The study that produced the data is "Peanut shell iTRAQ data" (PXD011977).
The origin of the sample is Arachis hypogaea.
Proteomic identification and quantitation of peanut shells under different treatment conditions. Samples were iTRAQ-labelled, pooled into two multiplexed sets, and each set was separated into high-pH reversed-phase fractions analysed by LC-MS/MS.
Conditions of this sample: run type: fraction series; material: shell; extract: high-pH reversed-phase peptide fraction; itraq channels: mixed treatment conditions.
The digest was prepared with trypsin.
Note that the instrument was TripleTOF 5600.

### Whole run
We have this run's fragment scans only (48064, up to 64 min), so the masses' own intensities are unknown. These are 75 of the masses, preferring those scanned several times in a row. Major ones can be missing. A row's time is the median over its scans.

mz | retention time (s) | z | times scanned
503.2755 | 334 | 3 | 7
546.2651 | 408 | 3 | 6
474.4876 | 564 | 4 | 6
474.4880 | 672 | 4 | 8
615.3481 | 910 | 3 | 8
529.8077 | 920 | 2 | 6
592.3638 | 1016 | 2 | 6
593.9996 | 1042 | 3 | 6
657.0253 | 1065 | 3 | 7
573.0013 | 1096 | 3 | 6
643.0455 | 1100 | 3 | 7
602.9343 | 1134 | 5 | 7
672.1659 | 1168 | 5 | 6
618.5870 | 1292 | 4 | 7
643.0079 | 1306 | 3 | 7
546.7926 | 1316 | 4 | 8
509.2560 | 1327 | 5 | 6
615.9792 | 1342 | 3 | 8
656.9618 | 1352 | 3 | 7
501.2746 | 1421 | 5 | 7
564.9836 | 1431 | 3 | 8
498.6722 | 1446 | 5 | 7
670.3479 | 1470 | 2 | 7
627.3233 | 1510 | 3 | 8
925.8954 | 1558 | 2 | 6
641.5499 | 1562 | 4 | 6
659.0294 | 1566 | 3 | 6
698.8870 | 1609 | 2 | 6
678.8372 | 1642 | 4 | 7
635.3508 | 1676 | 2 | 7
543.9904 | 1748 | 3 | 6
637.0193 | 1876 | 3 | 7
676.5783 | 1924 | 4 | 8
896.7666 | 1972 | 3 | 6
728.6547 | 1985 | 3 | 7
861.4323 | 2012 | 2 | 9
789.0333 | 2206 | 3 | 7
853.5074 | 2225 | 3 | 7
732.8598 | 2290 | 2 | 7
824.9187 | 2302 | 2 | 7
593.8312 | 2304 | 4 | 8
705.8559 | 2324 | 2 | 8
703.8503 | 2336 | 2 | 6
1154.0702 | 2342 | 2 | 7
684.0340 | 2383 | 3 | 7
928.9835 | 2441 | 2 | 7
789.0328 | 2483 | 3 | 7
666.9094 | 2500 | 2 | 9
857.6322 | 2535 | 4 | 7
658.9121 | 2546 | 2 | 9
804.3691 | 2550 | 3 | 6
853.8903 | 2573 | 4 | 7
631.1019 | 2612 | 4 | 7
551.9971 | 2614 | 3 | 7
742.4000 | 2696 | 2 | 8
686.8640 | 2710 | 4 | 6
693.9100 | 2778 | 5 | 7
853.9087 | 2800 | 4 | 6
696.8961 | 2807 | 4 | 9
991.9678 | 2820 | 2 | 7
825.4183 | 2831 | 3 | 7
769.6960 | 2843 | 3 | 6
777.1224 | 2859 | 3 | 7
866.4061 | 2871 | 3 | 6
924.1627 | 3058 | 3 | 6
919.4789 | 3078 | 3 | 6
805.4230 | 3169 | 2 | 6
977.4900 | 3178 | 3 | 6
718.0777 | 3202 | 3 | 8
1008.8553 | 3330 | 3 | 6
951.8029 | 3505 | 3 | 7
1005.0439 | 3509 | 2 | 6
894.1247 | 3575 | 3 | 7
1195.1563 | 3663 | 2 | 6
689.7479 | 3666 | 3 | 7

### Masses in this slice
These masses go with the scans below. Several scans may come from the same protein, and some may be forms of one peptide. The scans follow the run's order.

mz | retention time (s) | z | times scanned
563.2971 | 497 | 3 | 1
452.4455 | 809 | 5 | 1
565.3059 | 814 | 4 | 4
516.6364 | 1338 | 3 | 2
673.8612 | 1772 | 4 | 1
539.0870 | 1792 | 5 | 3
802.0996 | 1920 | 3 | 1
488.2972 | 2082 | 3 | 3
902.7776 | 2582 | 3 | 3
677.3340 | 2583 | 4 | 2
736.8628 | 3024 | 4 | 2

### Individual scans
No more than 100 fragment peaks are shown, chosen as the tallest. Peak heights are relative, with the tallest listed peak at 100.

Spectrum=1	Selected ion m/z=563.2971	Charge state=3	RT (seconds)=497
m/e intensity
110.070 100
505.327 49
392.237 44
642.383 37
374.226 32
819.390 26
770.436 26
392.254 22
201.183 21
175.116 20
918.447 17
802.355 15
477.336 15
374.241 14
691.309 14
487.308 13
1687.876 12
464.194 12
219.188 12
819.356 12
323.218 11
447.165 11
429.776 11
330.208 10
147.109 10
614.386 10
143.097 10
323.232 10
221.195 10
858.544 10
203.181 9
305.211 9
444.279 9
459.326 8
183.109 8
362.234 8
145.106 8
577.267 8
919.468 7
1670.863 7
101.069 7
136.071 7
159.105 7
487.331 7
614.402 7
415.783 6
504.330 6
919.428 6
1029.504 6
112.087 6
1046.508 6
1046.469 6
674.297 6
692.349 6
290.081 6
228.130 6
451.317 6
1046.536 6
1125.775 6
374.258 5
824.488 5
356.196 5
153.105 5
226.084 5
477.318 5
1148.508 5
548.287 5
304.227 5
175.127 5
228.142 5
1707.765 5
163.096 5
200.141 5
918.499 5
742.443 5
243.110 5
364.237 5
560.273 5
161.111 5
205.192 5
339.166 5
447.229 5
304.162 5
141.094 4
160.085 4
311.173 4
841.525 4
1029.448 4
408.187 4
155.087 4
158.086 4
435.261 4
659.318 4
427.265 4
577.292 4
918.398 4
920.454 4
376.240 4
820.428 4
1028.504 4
Assignments:
y1: 175.116
y2: 304.162
y3: 464.194
y4: 577.267
y5: 691.309
y6: 819.390
y7: 918.447
y8: 1046.508
b2: 505.327
b3: 642.383
b4: 770.436
b5(2+): 435.261
y3-NH3: 447.165
y5-NH3: 674.297
y6-NH3: 802.355
y8-H2O: 1028.504
a2: 477.336
a3: 614.386
p: 1687.876
Q immonium: 101.069
H immonium: 110.070
R-NH3 immonium: 112.087
whole tag: 305.211
Candidate peptides: {"[iTRAQ8plex]-SLHQVQNIC[Carbamidomethyl]ER": "confident, 99%"}
From: Bet v I/Major latex protein domain-containing protein (Ahy_A08g040489, A0A445BZQ8)

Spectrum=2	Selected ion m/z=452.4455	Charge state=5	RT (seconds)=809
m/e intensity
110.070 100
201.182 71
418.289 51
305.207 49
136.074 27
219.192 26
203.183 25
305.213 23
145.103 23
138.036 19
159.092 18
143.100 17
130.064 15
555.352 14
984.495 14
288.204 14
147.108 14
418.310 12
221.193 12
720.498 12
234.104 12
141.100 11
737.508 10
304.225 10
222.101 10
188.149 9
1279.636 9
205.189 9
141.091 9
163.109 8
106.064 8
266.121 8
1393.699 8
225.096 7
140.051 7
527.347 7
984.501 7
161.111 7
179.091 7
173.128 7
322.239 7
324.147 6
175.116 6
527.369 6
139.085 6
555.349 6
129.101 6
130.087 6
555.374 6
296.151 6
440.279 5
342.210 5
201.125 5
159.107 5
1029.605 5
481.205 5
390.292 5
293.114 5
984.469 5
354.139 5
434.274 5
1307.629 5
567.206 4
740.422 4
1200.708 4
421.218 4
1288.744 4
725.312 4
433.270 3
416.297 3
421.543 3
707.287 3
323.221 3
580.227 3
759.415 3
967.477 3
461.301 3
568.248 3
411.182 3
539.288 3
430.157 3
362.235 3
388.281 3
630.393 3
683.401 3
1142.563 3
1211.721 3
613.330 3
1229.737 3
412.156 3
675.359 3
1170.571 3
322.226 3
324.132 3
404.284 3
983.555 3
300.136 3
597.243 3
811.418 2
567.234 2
Assignments:
b1: 418.289
b2: 555.352
b3: 683.401
b3(2+): 342.210
b4: 740.422
b6: 984.501
b7: 1170.571
b8: 1307.629
b12(2+): 811.418
b6-NH3: 967.477
a1: 390.292
a2: 527.369
a8: 1279.636
H immonium: 110.070
W immonium: 159.092
whole tag: 305.207
Candidate peptides: {"[iTRAQ8plex]-LHQGEDWHSIGGSVK[iTRAQ8plex]": "confident, 99%"}
From: Bet v I/Major latex protein domain-containing protein (Ahy_A08g040489, A0A445BZQ8)

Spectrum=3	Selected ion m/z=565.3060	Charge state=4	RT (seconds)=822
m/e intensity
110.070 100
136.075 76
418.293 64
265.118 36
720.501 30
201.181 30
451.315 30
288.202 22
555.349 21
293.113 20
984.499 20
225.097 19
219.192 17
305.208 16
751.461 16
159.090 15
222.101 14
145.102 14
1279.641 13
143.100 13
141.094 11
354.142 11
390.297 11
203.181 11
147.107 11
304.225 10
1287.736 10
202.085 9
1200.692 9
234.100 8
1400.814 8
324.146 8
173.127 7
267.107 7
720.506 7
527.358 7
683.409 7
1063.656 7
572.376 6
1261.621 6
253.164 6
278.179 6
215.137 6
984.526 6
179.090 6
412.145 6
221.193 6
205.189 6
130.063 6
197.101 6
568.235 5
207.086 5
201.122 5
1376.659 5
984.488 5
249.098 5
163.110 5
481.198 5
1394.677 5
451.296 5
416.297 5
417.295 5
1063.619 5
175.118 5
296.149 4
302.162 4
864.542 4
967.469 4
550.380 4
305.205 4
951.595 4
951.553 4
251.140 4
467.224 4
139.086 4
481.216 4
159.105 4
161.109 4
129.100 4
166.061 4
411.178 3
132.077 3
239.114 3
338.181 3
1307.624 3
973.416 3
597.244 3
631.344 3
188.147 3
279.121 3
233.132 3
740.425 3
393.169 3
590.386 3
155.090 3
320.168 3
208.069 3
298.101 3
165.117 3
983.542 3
Same neutral mass as scan 2, in a different charge state and at about the same time. Shared peaks include scan 2's b1, b2, b3, b4, b6 and b8.
Assignments:
y1: 451.315
y2: 550.380
y5: 751.461
y6: 864.542
y7: 951.553
b1: 418.293
b2: 555.349
b2(2+): 278.179
b3: 683.409
b4: 740.425
b6: 984.499
b8: 1307.624
b9: 1394.677
b6-NH3: 967.469
b9-H2O: 1376.659
a1: 390.297
a2: 527.358
a8: 1279.641
internal HSI-H2O: 320.168
internal HSI: 338.181
H immonium: 110.070
W immonium: 159.090
whole tag: 305.208
Candidate peptides: {"[iTRAQ8plex]-LHQGEDWHSIGGSVK[iTRAQ8plex]": "confident, 99%"}
From: Bet v I/Major latex protein domain-containing protein (Ahy_A08g040489, A0A445BZQ8)

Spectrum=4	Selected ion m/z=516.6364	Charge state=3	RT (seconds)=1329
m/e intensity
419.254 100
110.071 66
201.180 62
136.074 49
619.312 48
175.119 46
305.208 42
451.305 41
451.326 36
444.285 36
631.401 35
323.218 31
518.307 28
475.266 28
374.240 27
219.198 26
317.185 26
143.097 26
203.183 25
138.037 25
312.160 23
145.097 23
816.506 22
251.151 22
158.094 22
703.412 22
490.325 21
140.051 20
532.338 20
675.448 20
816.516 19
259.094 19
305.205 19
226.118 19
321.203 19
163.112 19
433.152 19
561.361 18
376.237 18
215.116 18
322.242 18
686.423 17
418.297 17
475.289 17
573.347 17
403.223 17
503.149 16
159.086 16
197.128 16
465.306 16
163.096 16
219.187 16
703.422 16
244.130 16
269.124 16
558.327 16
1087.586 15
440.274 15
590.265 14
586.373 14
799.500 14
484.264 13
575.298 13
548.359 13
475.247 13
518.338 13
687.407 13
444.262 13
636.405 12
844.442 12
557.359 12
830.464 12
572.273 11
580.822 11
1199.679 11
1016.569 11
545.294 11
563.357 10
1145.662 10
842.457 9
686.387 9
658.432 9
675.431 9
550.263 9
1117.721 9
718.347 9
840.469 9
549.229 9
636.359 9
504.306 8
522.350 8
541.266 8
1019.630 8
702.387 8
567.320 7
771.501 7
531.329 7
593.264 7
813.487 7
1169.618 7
Assignments:
y1: 175.119
y3: 403.223
y5: 619.312
y9: 1087.586
b4: 816.516
b5(2+): 465.306
b7: 1145.662
b7(2+): 573.347
b9(2+): 687.407
y1-NH3: 158.094
b3-NH3: 686.423
b4-NH3: 799.500
a3: 675.448
Candidate peptides: {"[iTRAQ8plex]-RLELLSEVER": "leaning, 80%"}
From: Intron-binding protein aquarius (Ahy_B02g059565, A0A445AGU3), if the peptide is right

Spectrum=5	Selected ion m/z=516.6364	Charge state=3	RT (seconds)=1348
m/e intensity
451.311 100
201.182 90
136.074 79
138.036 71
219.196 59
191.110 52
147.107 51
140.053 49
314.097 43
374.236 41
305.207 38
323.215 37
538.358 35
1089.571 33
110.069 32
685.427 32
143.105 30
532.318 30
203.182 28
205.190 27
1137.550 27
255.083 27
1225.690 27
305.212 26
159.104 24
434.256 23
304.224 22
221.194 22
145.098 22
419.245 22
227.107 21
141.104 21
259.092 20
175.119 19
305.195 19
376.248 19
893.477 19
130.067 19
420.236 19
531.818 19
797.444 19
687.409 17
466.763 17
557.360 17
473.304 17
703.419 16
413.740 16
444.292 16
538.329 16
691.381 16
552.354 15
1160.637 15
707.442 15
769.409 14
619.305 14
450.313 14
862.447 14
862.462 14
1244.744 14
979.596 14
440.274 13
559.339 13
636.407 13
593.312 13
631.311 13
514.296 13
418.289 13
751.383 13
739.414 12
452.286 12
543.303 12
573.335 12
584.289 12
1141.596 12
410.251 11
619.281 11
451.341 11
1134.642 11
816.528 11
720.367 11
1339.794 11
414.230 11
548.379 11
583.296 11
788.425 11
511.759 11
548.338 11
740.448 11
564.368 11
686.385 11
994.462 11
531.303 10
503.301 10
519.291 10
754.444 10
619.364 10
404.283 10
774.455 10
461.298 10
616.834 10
Assignments:
y1: 175.119
y5: 619.305
b4: 816.528
b7(2+): 573.335
b8: 1244.744
b9(2+): 687.409
y7-H2O(2+): 414.230
b3-H2O: 685.427
p(2+): 774.455
whole tag: 305.212
Candidate peptides: {"[iTRAQ8plex]-RLELLSEVER": "fairly confident, 90%"}
From: Intron-binding protein aquarius (Ahy_B02g059565, A0A445AGU3)

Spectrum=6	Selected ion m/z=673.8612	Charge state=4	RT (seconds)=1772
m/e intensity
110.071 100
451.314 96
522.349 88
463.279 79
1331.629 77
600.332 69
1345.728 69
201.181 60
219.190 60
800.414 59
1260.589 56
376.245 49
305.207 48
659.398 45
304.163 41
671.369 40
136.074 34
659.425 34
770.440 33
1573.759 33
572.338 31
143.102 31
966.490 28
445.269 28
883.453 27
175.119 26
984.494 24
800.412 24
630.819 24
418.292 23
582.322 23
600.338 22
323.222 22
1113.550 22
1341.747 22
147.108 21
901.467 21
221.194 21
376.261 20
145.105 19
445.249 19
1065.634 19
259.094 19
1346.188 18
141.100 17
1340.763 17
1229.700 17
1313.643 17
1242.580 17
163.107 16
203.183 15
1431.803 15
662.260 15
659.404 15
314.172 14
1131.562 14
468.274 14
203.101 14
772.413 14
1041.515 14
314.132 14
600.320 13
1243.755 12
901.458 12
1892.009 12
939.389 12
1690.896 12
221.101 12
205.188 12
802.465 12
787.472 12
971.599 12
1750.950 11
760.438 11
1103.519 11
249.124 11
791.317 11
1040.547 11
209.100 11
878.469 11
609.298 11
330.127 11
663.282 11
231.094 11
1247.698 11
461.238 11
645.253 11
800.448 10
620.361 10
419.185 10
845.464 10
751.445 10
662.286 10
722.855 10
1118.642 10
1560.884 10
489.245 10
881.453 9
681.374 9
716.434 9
Assignments:
y1: 451.314
y2: 522.349
y3: 659.425
y4: 787.472
y6: 971.599
y7: 1118.642
y8: 1247.698
y10: 1431.803
y11: 1560.884
y12(2+): 845.464
y14: 1892.009
b1: 376.245
b2: 463.279
b3: 600.338
b4: 671.369
b5: 800.414
b6: 901.467
b8: 1131.562
b9: 1260.589
b10: 1331.629
b11(2+): 722.855
b12: 1573.759
y4-NH3: 770.440
y8-H2O: 1229.700
y11-NH3(2+): 772.413
b2-H2O: 445.269
b3-H2O: 582.322
b6-H2O: 883.453
b7-H2O: 984.494
b8-H2O: 1113.550
b9-H2O: 1242.580
b10-H2O: 1313.643
a3: 572.338
internal TT: 203.101
internal HA: 209.100
internal EAL: 314.172
internal EEA: 330.127
internal ALEF: 461.238
H immonium: 110.071
Candidate peptides: {"[iTRAQ8plex]-ASHAETTEEALEFALQHAK[iTRAQ8plex] selected as M+1": "confident, 99%"}
From: Pyruvate kinase (Ahy_A04g020321, A0A445DHF2)

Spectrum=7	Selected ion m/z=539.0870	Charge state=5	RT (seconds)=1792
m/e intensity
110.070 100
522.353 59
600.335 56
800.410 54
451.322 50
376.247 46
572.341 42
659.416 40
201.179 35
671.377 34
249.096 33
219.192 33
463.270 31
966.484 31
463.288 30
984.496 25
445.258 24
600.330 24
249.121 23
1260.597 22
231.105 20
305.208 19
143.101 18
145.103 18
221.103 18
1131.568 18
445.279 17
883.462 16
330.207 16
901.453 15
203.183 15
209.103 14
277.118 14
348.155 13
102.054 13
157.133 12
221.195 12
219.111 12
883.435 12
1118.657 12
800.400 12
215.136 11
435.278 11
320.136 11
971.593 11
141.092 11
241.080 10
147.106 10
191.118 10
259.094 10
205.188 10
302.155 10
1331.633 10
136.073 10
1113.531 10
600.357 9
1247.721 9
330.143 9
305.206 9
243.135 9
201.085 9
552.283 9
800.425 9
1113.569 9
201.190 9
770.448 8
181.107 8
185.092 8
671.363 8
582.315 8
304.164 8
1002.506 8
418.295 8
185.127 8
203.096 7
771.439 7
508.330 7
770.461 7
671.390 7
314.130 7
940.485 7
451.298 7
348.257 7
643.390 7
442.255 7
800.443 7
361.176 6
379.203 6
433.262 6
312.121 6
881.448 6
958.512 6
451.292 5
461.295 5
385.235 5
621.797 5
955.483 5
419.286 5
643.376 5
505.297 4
Assignments:
y1: 451.322
y2: 522.353
y3: 659.416
y3(2+): 330.207
y6: 971.593
y7: 1118.657
y8: 1247.721
b1: 376.247
b2: 463.288
b3: 600.335
b4: 671.377
b5: 800.425
b6: 901.453
b7: 1002.506
b8: 1131.568
b9: 1260.597
b10: 1331.633
y4-NH3: 770.448
b2-H2O: 445.279
b6-H2O: 883.462
b7-H2O: 984.496
b8-H2O: 1113.531
b9-H2O(2+): 621.797
a1: 348.257
a2: 435.278
a3: 572.341
a4: 643.376
internal AL-CO: 157.133
internal HA-CO: 181.107
internal AL: 185.127
internal FA-CO: 191.118
internal AE: 201.085
internal HA: 209.103
internal FA: 219.111
internal EE-H2O: 241.080
internal LE: 243.135
internal EF-CO: 249.121
internal EE: 259.094
internal EF: 277.118
internal EFA-H2O: 330.143
internal EFA: 348.155
E immonium: 102.054
H immonium: 110.070
Candidate peptides: {"[iTRAQ8plex]-ASHAETTEEALEFALQHAK[iTRAQ8plex]": "confident, 99%"}
From: Pyruvate kinase (Ahy_A04g020321, A0A445DHF2)

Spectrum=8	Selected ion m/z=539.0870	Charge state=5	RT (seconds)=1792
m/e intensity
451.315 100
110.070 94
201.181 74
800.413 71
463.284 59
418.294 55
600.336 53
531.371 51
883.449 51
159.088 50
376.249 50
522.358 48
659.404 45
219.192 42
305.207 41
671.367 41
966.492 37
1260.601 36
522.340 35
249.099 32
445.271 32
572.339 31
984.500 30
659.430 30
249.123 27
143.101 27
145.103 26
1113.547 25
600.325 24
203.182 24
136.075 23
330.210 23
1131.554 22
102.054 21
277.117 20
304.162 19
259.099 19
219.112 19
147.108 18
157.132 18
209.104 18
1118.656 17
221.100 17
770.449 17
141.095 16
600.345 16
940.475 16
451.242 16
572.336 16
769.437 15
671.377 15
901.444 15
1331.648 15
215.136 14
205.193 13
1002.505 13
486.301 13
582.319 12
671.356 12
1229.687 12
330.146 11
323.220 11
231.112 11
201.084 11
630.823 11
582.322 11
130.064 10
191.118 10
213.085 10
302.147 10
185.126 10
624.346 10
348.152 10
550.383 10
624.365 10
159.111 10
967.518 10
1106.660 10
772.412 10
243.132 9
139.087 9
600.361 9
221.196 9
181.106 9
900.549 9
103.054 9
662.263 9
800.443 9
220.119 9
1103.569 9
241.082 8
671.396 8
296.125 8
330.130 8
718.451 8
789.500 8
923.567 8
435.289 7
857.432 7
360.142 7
Same precursor as scan 7 and at about the same time. Recurring here: that scan's b8, b9, b10, y1, y2, y3, y3(2+) and y7.
Assignments:
y1: 451.315
y2: 522.358
y3: 659.404
y3(2+): 330.210
y5: 900.549
y6(2+): 486.301
y7: 1118.656
y8(2+): 624.365
b1: 376.249
b2: 463.284
b3: 600.345
b4: 671.377
b5: 800.413
b6(2+): 451.242
b7: 1002.505
b8: 1131.554
b9: 1260.601
b10: 1331.648
y4-NH3: 770.449
y8-H2O: 1229.687
y11-NH3(2+): 772.412
b2-H2O: 445.271
b3-H2O: 582.322
b6-H2O: 883.449
b7-H2O: 984.500
b8-H2O: 1113.547
a2: 435.289
a3: 572.339
a8: 1103.569
internal AL-CO: 157.132
internal AL: 185.126
internal FA-CO: 191.118
internal HA: 209.104
internal FA: 219.112
internal LE: 243.132
internal EF-CO: 249.123
internal EF: 277.117
internal EEA: 330.130
internal TEE: 360.142
E immonium: 102.054
H immonium: 110.070
Candidate peptides: {"[iTRAQ8plex]-ASHAETTEEALEFALQHAK[iTRAQ8plex]": "confident, 99%"}
From: Pyruvate kinase (Ahy_A04g020321, A0A445DHF2)

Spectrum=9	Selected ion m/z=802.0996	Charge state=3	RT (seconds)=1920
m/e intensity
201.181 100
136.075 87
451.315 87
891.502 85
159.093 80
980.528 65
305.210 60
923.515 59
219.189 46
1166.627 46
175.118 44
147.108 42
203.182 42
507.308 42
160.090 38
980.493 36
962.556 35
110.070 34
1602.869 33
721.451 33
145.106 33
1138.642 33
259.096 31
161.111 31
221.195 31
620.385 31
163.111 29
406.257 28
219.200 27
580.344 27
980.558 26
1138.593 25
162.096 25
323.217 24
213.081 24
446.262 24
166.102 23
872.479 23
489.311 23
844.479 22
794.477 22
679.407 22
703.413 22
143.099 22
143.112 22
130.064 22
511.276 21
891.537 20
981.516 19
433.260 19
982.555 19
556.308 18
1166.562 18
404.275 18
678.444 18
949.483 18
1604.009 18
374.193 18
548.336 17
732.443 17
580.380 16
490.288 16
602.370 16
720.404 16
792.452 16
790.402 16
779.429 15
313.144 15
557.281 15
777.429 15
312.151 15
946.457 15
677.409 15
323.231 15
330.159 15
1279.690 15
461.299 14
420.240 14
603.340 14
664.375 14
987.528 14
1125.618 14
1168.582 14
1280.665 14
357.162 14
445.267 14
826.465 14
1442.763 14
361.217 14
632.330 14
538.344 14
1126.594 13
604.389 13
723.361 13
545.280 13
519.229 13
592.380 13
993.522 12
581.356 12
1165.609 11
Assignments:
y1: 451.315
y5: 891.502
y5(2+): 446.262
y6: 962.556
y7: 1125.618
y14(2+): 949.483
b1: 406.257
b2: 507.308
b3: 620.385
b4: 721.451
b6: 923.515
b7: 980.528
b8: 1166.627
b9: 1279.690
b10: 1442.763
y4-NH3: 777.429
y11-NH3(2+): 790.402
b3-H2O: 602.370
Y immonium: 136.075
W immonium: 159.093
Candidate peptides: {"[iTRAQ8plex]-TTITSDGWIYAPDVEK[iTRAQ8plex]": "confident, 99%"}
From: Intermembrane lipid transfer protein VPS13-like C-terminal domain-containing protein (Ahy_Scaffold1g107046, A0A444WUE5)

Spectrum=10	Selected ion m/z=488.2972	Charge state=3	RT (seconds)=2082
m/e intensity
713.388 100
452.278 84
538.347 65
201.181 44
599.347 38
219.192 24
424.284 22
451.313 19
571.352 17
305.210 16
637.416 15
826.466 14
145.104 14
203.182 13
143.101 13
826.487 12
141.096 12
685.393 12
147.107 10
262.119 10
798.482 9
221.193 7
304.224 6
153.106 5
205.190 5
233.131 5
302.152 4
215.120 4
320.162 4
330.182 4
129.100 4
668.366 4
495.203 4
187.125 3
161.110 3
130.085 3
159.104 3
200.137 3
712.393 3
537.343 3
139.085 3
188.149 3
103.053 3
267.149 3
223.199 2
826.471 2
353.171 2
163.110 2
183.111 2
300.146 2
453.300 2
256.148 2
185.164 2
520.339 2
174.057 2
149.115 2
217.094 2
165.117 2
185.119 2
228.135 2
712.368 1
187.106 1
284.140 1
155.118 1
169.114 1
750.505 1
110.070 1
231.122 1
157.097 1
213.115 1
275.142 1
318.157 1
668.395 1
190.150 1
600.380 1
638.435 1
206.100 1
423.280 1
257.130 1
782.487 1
Assignments:
y1: 451.313
y2: 538.347
y3: 637.416
y4: 750.505
b1: 452.278
b2: 599.347
b3: 713.388
b4: 826.471
y2-H2O: 520.339
a1: 424.284
a2: 571.352
a3: 685.393
a4: 798.482
internal VS: 187.106
internal FN: 262.119
whole tag: 305.210
Candidate peptides: {"[iTRAQ8plex]-FFNLVSK[iTRAQ8plex]": "confident, 99%"}
From: Bet v I/Major latex protein domain-containing protein (Ahy_A08g040489, A0A445BZQ8)

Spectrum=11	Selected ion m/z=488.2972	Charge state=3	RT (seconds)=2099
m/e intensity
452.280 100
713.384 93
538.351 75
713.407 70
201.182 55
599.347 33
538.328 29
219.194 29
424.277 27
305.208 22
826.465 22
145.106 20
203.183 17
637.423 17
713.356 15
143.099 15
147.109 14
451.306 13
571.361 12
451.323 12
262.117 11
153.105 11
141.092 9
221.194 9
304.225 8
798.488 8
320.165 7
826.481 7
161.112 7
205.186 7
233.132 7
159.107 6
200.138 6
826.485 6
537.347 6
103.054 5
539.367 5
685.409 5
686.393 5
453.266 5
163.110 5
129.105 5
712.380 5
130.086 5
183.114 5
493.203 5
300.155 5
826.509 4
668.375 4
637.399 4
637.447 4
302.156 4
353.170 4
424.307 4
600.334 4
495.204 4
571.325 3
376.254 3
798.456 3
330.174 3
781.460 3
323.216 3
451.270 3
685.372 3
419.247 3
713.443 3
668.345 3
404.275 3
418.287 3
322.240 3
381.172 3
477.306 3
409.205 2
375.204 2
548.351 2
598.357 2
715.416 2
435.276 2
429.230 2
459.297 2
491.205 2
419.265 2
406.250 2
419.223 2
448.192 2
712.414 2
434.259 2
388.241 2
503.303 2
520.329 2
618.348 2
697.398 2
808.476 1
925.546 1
The same precursor as scan 10 and at about the same time. Shared peaks include scan 10's b1, b2, b3, b4, y1, y2 and y3.
Assignments:
y1: 451.323
y2: 538.351
y3: 637.423
b1: 452.280
b2: 599.347
b3: 713.384
b4: 826.481
b5: 925.546
b4-H2O: 808.476
a2: 571.361
a3: 685.409
a4: 798.488
internal FNL: 375.204
Candidate peptides: {"[iTRAQ8plex]-FFNLVSK[iTRAQ8plex]": "confident, 98%"}
From: Bet v I/Major latex protein domain-containing protein (Ahy_A08g040489, A0A445BZQ8)

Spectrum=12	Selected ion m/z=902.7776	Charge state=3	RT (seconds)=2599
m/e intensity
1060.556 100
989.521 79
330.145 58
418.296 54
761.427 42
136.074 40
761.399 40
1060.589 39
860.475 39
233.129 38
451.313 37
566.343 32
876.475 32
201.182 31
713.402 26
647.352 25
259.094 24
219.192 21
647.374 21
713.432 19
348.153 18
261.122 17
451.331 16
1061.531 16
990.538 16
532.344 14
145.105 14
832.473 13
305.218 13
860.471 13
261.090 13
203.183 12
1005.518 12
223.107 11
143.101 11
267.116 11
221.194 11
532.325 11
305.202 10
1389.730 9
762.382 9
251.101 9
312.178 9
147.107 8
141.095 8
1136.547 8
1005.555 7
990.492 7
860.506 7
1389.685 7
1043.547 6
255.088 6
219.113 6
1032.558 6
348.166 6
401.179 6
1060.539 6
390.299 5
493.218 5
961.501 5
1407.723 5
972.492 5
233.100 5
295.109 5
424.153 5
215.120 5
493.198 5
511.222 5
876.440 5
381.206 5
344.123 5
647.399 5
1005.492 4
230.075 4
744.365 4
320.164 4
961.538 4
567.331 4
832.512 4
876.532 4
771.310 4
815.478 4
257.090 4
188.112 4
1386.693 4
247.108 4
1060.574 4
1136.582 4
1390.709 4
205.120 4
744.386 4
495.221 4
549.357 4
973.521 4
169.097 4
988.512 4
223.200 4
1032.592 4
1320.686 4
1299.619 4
Assignments:
y1: 451.313
y2: 566.343
y3: 713.402
y4: 876.475
y5: 1005.518
y6: 1136.547
y7: 1299.619
b1: 418.296
b2: 532.344
b3: 647.374
b4: 761.399
b5: 860.475
b6: 989.521
b7: 1060.556
b9: 1320.686
b10: 1407.723
y5-NH3: 988.512
b4-NH3: 744.386
b6-NH3: 972.492
b7-NH3: 1043.547
b10-H2O: 1389.685
a1: 390.299
a7: 1032.558
internal AP: 169.097
internal YS-CO: 223.107
internal ND: 230.075
internal PY-CO: 233.129
internal YS: 251.101
internal ME: 261.090
internal PY: 261.122
internal YM-CO: 267.116
internal YM: 295.109
internal PYS-H2O: 330.145
internal PYS: 348.153
internal YME: 424.153
Y immonium: 136.074
Candidate peptides: {"[iTRAQ8plex]-INDNVEAPYSYMEYFDK[iTRAQ8plex]": "confident, 99%"}
From: Bet v I/Major latex protein domain-containing protein (Ahy_A08g040489, A0A445BZQ8)

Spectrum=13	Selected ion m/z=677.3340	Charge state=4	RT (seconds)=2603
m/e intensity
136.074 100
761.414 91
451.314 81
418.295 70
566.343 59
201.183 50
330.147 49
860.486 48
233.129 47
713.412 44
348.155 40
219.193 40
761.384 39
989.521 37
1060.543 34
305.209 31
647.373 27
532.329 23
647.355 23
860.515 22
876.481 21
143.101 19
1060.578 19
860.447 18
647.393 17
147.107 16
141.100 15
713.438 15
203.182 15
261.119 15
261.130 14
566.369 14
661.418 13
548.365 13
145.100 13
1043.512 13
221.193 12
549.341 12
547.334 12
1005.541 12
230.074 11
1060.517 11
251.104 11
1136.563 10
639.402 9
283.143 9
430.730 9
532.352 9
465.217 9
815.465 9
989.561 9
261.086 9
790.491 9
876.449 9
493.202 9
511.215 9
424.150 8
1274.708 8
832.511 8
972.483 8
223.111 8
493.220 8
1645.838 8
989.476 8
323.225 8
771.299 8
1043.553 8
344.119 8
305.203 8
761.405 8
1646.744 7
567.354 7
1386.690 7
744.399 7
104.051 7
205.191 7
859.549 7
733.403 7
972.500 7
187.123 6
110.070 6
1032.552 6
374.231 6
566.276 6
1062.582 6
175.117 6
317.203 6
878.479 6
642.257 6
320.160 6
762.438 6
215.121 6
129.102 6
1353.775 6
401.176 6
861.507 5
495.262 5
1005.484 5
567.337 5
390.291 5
Same neutral mass as scan 12, at another charge and at about the same time. Shared peaks include scan 12's b5, b6, b7, y1, y2, y3, y4 and y6.
Assignments:
y1: 451.314
y2: 566.343
y3: 713.412
y4: 876.481
y6: 1136.563
y10: 1646.744
b1: 418.295
b3: 647.373
b4: 761.414
b5: 860.486
b6: 989.521
b7: 1060.543
b6-NH3: 972.500
b7-NH3: 1043.512
internal PYS-H2O: 330.147
internal NDN: 344.119
internal PYS: 348.155
internal YME: 424.150
internal PYSY: 511.215
internal PYSYM: 642.257
internal PYSYME: 771.299
M immonium: 104.051
Y immonium: 136.074
Candidate peptides: {"[iTRAQ8plex]-INDNVEAPYSYMEYFDK[iTRAQ8plex]": "confident, 99%"}
From: Bet v I/Major latex protein domain-containing protein (Ahy_A08g040489, A0A445BZQ8)

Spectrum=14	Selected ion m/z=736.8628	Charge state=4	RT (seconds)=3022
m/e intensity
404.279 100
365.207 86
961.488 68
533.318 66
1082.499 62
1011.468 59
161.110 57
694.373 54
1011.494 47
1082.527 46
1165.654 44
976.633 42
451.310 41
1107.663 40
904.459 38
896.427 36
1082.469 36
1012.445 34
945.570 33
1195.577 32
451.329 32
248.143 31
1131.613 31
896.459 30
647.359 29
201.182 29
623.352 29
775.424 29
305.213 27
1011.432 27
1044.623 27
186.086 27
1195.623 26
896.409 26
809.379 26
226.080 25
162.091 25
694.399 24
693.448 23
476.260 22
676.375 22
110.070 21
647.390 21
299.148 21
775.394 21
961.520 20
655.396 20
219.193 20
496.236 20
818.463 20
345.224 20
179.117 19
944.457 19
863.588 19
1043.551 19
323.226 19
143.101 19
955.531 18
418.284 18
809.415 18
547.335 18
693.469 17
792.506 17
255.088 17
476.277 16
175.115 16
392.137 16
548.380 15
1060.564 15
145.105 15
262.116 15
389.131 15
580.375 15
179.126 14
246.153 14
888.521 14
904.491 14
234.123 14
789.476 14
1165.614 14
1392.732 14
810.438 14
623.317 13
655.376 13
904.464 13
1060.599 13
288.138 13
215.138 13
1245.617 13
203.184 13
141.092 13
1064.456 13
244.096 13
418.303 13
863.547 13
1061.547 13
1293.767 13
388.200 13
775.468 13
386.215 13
Assignments:
y1: 175.115
y2: 246.153
y3: 345.224
y4: 476.260
y6: 694.373
y8: 896.427
y9: 1011.468
y10: 1082.499
y11: 1195.577
b1: 404.279
b2: 533.318
b3: 647.359
b4: 775.424
b5: 904.464
b6: 961.488
b7: 1060.564
b8: 1131.613
b9: 1245.617
b10: 1392.732
b6-NH3: 944.457
b7-NH3: 1043.551
internal AN[Deamidated]SD: 389.131
whole tag: 305.213
Candidate peptides: {"[iTRAQ8plex]-VENQEGVANFDEILAN[Deamidated]SDAFMVAR": "confident, 99%"}
From: Pyruvate kinase (Ahy_A04g020321, A0A445DHF2)

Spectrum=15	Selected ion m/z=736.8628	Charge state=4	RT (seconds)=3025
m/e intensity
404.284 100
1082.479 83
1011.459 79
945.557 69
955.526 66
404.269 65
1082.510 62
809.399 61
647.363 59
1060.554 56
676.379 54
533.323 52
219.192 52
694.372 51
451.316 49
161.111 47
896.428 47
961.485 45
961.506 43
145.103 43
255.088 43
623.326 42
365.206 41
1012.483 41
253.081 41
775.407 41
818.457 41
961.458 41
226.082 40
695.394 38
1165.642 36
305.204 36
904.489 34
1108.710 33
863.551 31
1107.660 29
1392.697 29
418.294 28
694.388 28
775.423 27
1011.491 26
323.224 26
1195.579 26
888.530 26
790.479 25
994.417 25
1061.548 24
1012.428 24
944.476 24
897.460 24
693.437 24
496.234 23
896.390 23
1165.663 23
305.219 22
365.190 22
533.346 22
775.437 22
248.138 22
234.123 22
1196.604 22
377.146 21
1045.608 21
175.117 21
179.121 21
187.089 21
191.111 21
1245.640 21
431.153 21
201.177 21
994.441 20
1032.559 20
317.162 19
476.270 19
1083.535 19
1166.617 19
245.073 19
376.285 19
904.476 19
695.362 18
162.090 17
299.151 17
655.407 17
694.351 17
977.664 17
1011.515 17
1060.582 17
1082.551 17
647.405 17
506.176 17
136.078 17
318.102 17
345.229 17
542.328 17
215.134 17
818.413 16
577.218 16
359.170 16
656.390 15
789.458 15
The same precursor as scan 14 and at about the same time. Shared peaks include that scan's y1, y3, y4, y6, y8, y9, y10 and y11.
Assignments:
y1: 175.117
y3: 345.229
y4: 476.270
y5: 623.326
y6: 694.372
y7: 809.399
y8: 896.428
y9: 1011.459
y10: 1082.479
y11: 1195.579
b1: 404.284
b2: 533.323
b3: 647.363
b4: 775.423
b5: 904.476
b6: 961.485
b7: 1060.554
b9: 1245.640
b10: 1392.697
y9-NH3: 994.441
y19-NH3(2+): 1012.483
b6-NH3: 944.476
a1: 376.285
a7: 1032.559
internal NFD: 377.146
b7 iso1: 1061.548
Candidate peptides: {"[iTRAQ8plex]-VENQEGVANFDEILAN[Deamidated]SDAFMVAR": "confident, 99%"}
From: Pyruvate kinase (Ahy_A04g020321, A0A445DHF2)

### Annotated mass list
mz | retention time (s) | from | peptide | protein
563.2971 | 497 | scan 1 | [iTRAQ8plex]-SLHQVQNIC[Carbamidomethyl]ER | Bet v I/Major latex protein domain-containing protein (A0A445BZQ8)
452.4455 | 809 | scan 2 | [iTRAQ8plex]-LHQGEDWHSIGGSVK[iTRAQ8plex] | Bet v I/Major latex protein domain-containing protein (A0A445BZQ8)
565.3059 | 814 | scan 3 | [iTRAQ8plex]-LHQGEDWHSIGGSVK[iTRAQ8plex] | Bet v I/Major latex protein domain-containing protein (A0A445BZQ8)
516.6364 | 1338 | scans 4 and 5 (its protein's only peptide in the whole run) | [iTRAQ8plex]-RLELLSEVER | Intron-binding protein aquarius (A0A445AGU3) (rests on one peptide)
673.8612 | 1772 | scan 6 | [iTRAQ8plex]-ASHAETTEEALEFALQHAK[iTRAQ8plex] selected as M+1 | Pyruvate kinase (A0A445DHF2)
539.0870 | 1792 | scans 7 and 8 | [iTRAQ8plex]-ASHAETTEEALEFALQHAK[iTRAQ8plex] | Pyruvate kinase (A0A445DHF2)
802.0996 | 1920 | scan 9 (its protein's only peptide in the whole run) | [iTRAQ8plex]-TTITSDGWIYAPDVEK[iTRAQ8plex] | Intermembrane lipid transfer protein VPS13-like C-terminal domain-containing protein (A0A444WUE5) (rests on one peptide)
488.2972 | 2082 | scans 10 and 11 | [iTRAQ8plex]-FFNLVSK[iTRAQ8plex] | Bet v I/Major latex protein domain-containing protein (A0A445BZQ8)
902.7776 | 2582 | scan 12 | [iTRAQ8plex]-INDNVEAPYSYMEYFDK[iTRAQ8plex] | Bet v I/Major latex protein domain-containing protein (A0A445BZQ8)
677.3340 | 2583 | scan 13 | [iTRAQ8plex]-INDNVEAPYSYMEYFDK[iTRAQ8plex] | Bet v I/Major latex protein domain-containing protein (A0A445BZQ8)
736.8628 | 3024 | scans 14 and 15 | [iTRAQ8plex]-VENQEGVANFDEILAN[Deamidated]SDAFMVAR | Pyruvate kinase (A0A445DHF2)

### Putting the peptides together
- Scans 1, 2, 3, 10, 11, 12 and 13: 4 peptides of Bet v I/Major latex protein domain-containing protein (Ahy_A08g040489, A0A445BZQ8). These scans cover residues 20-37, 43-57 and 125-141 of its 153 residues.
- Scans 6, 7, 8, 14 and 15: 2 peptides of Pyruvate kinase (Ahy_A04g020321, A0A445DHF2). These scans cover residues 238-261 and 460-478 of its 507 residues.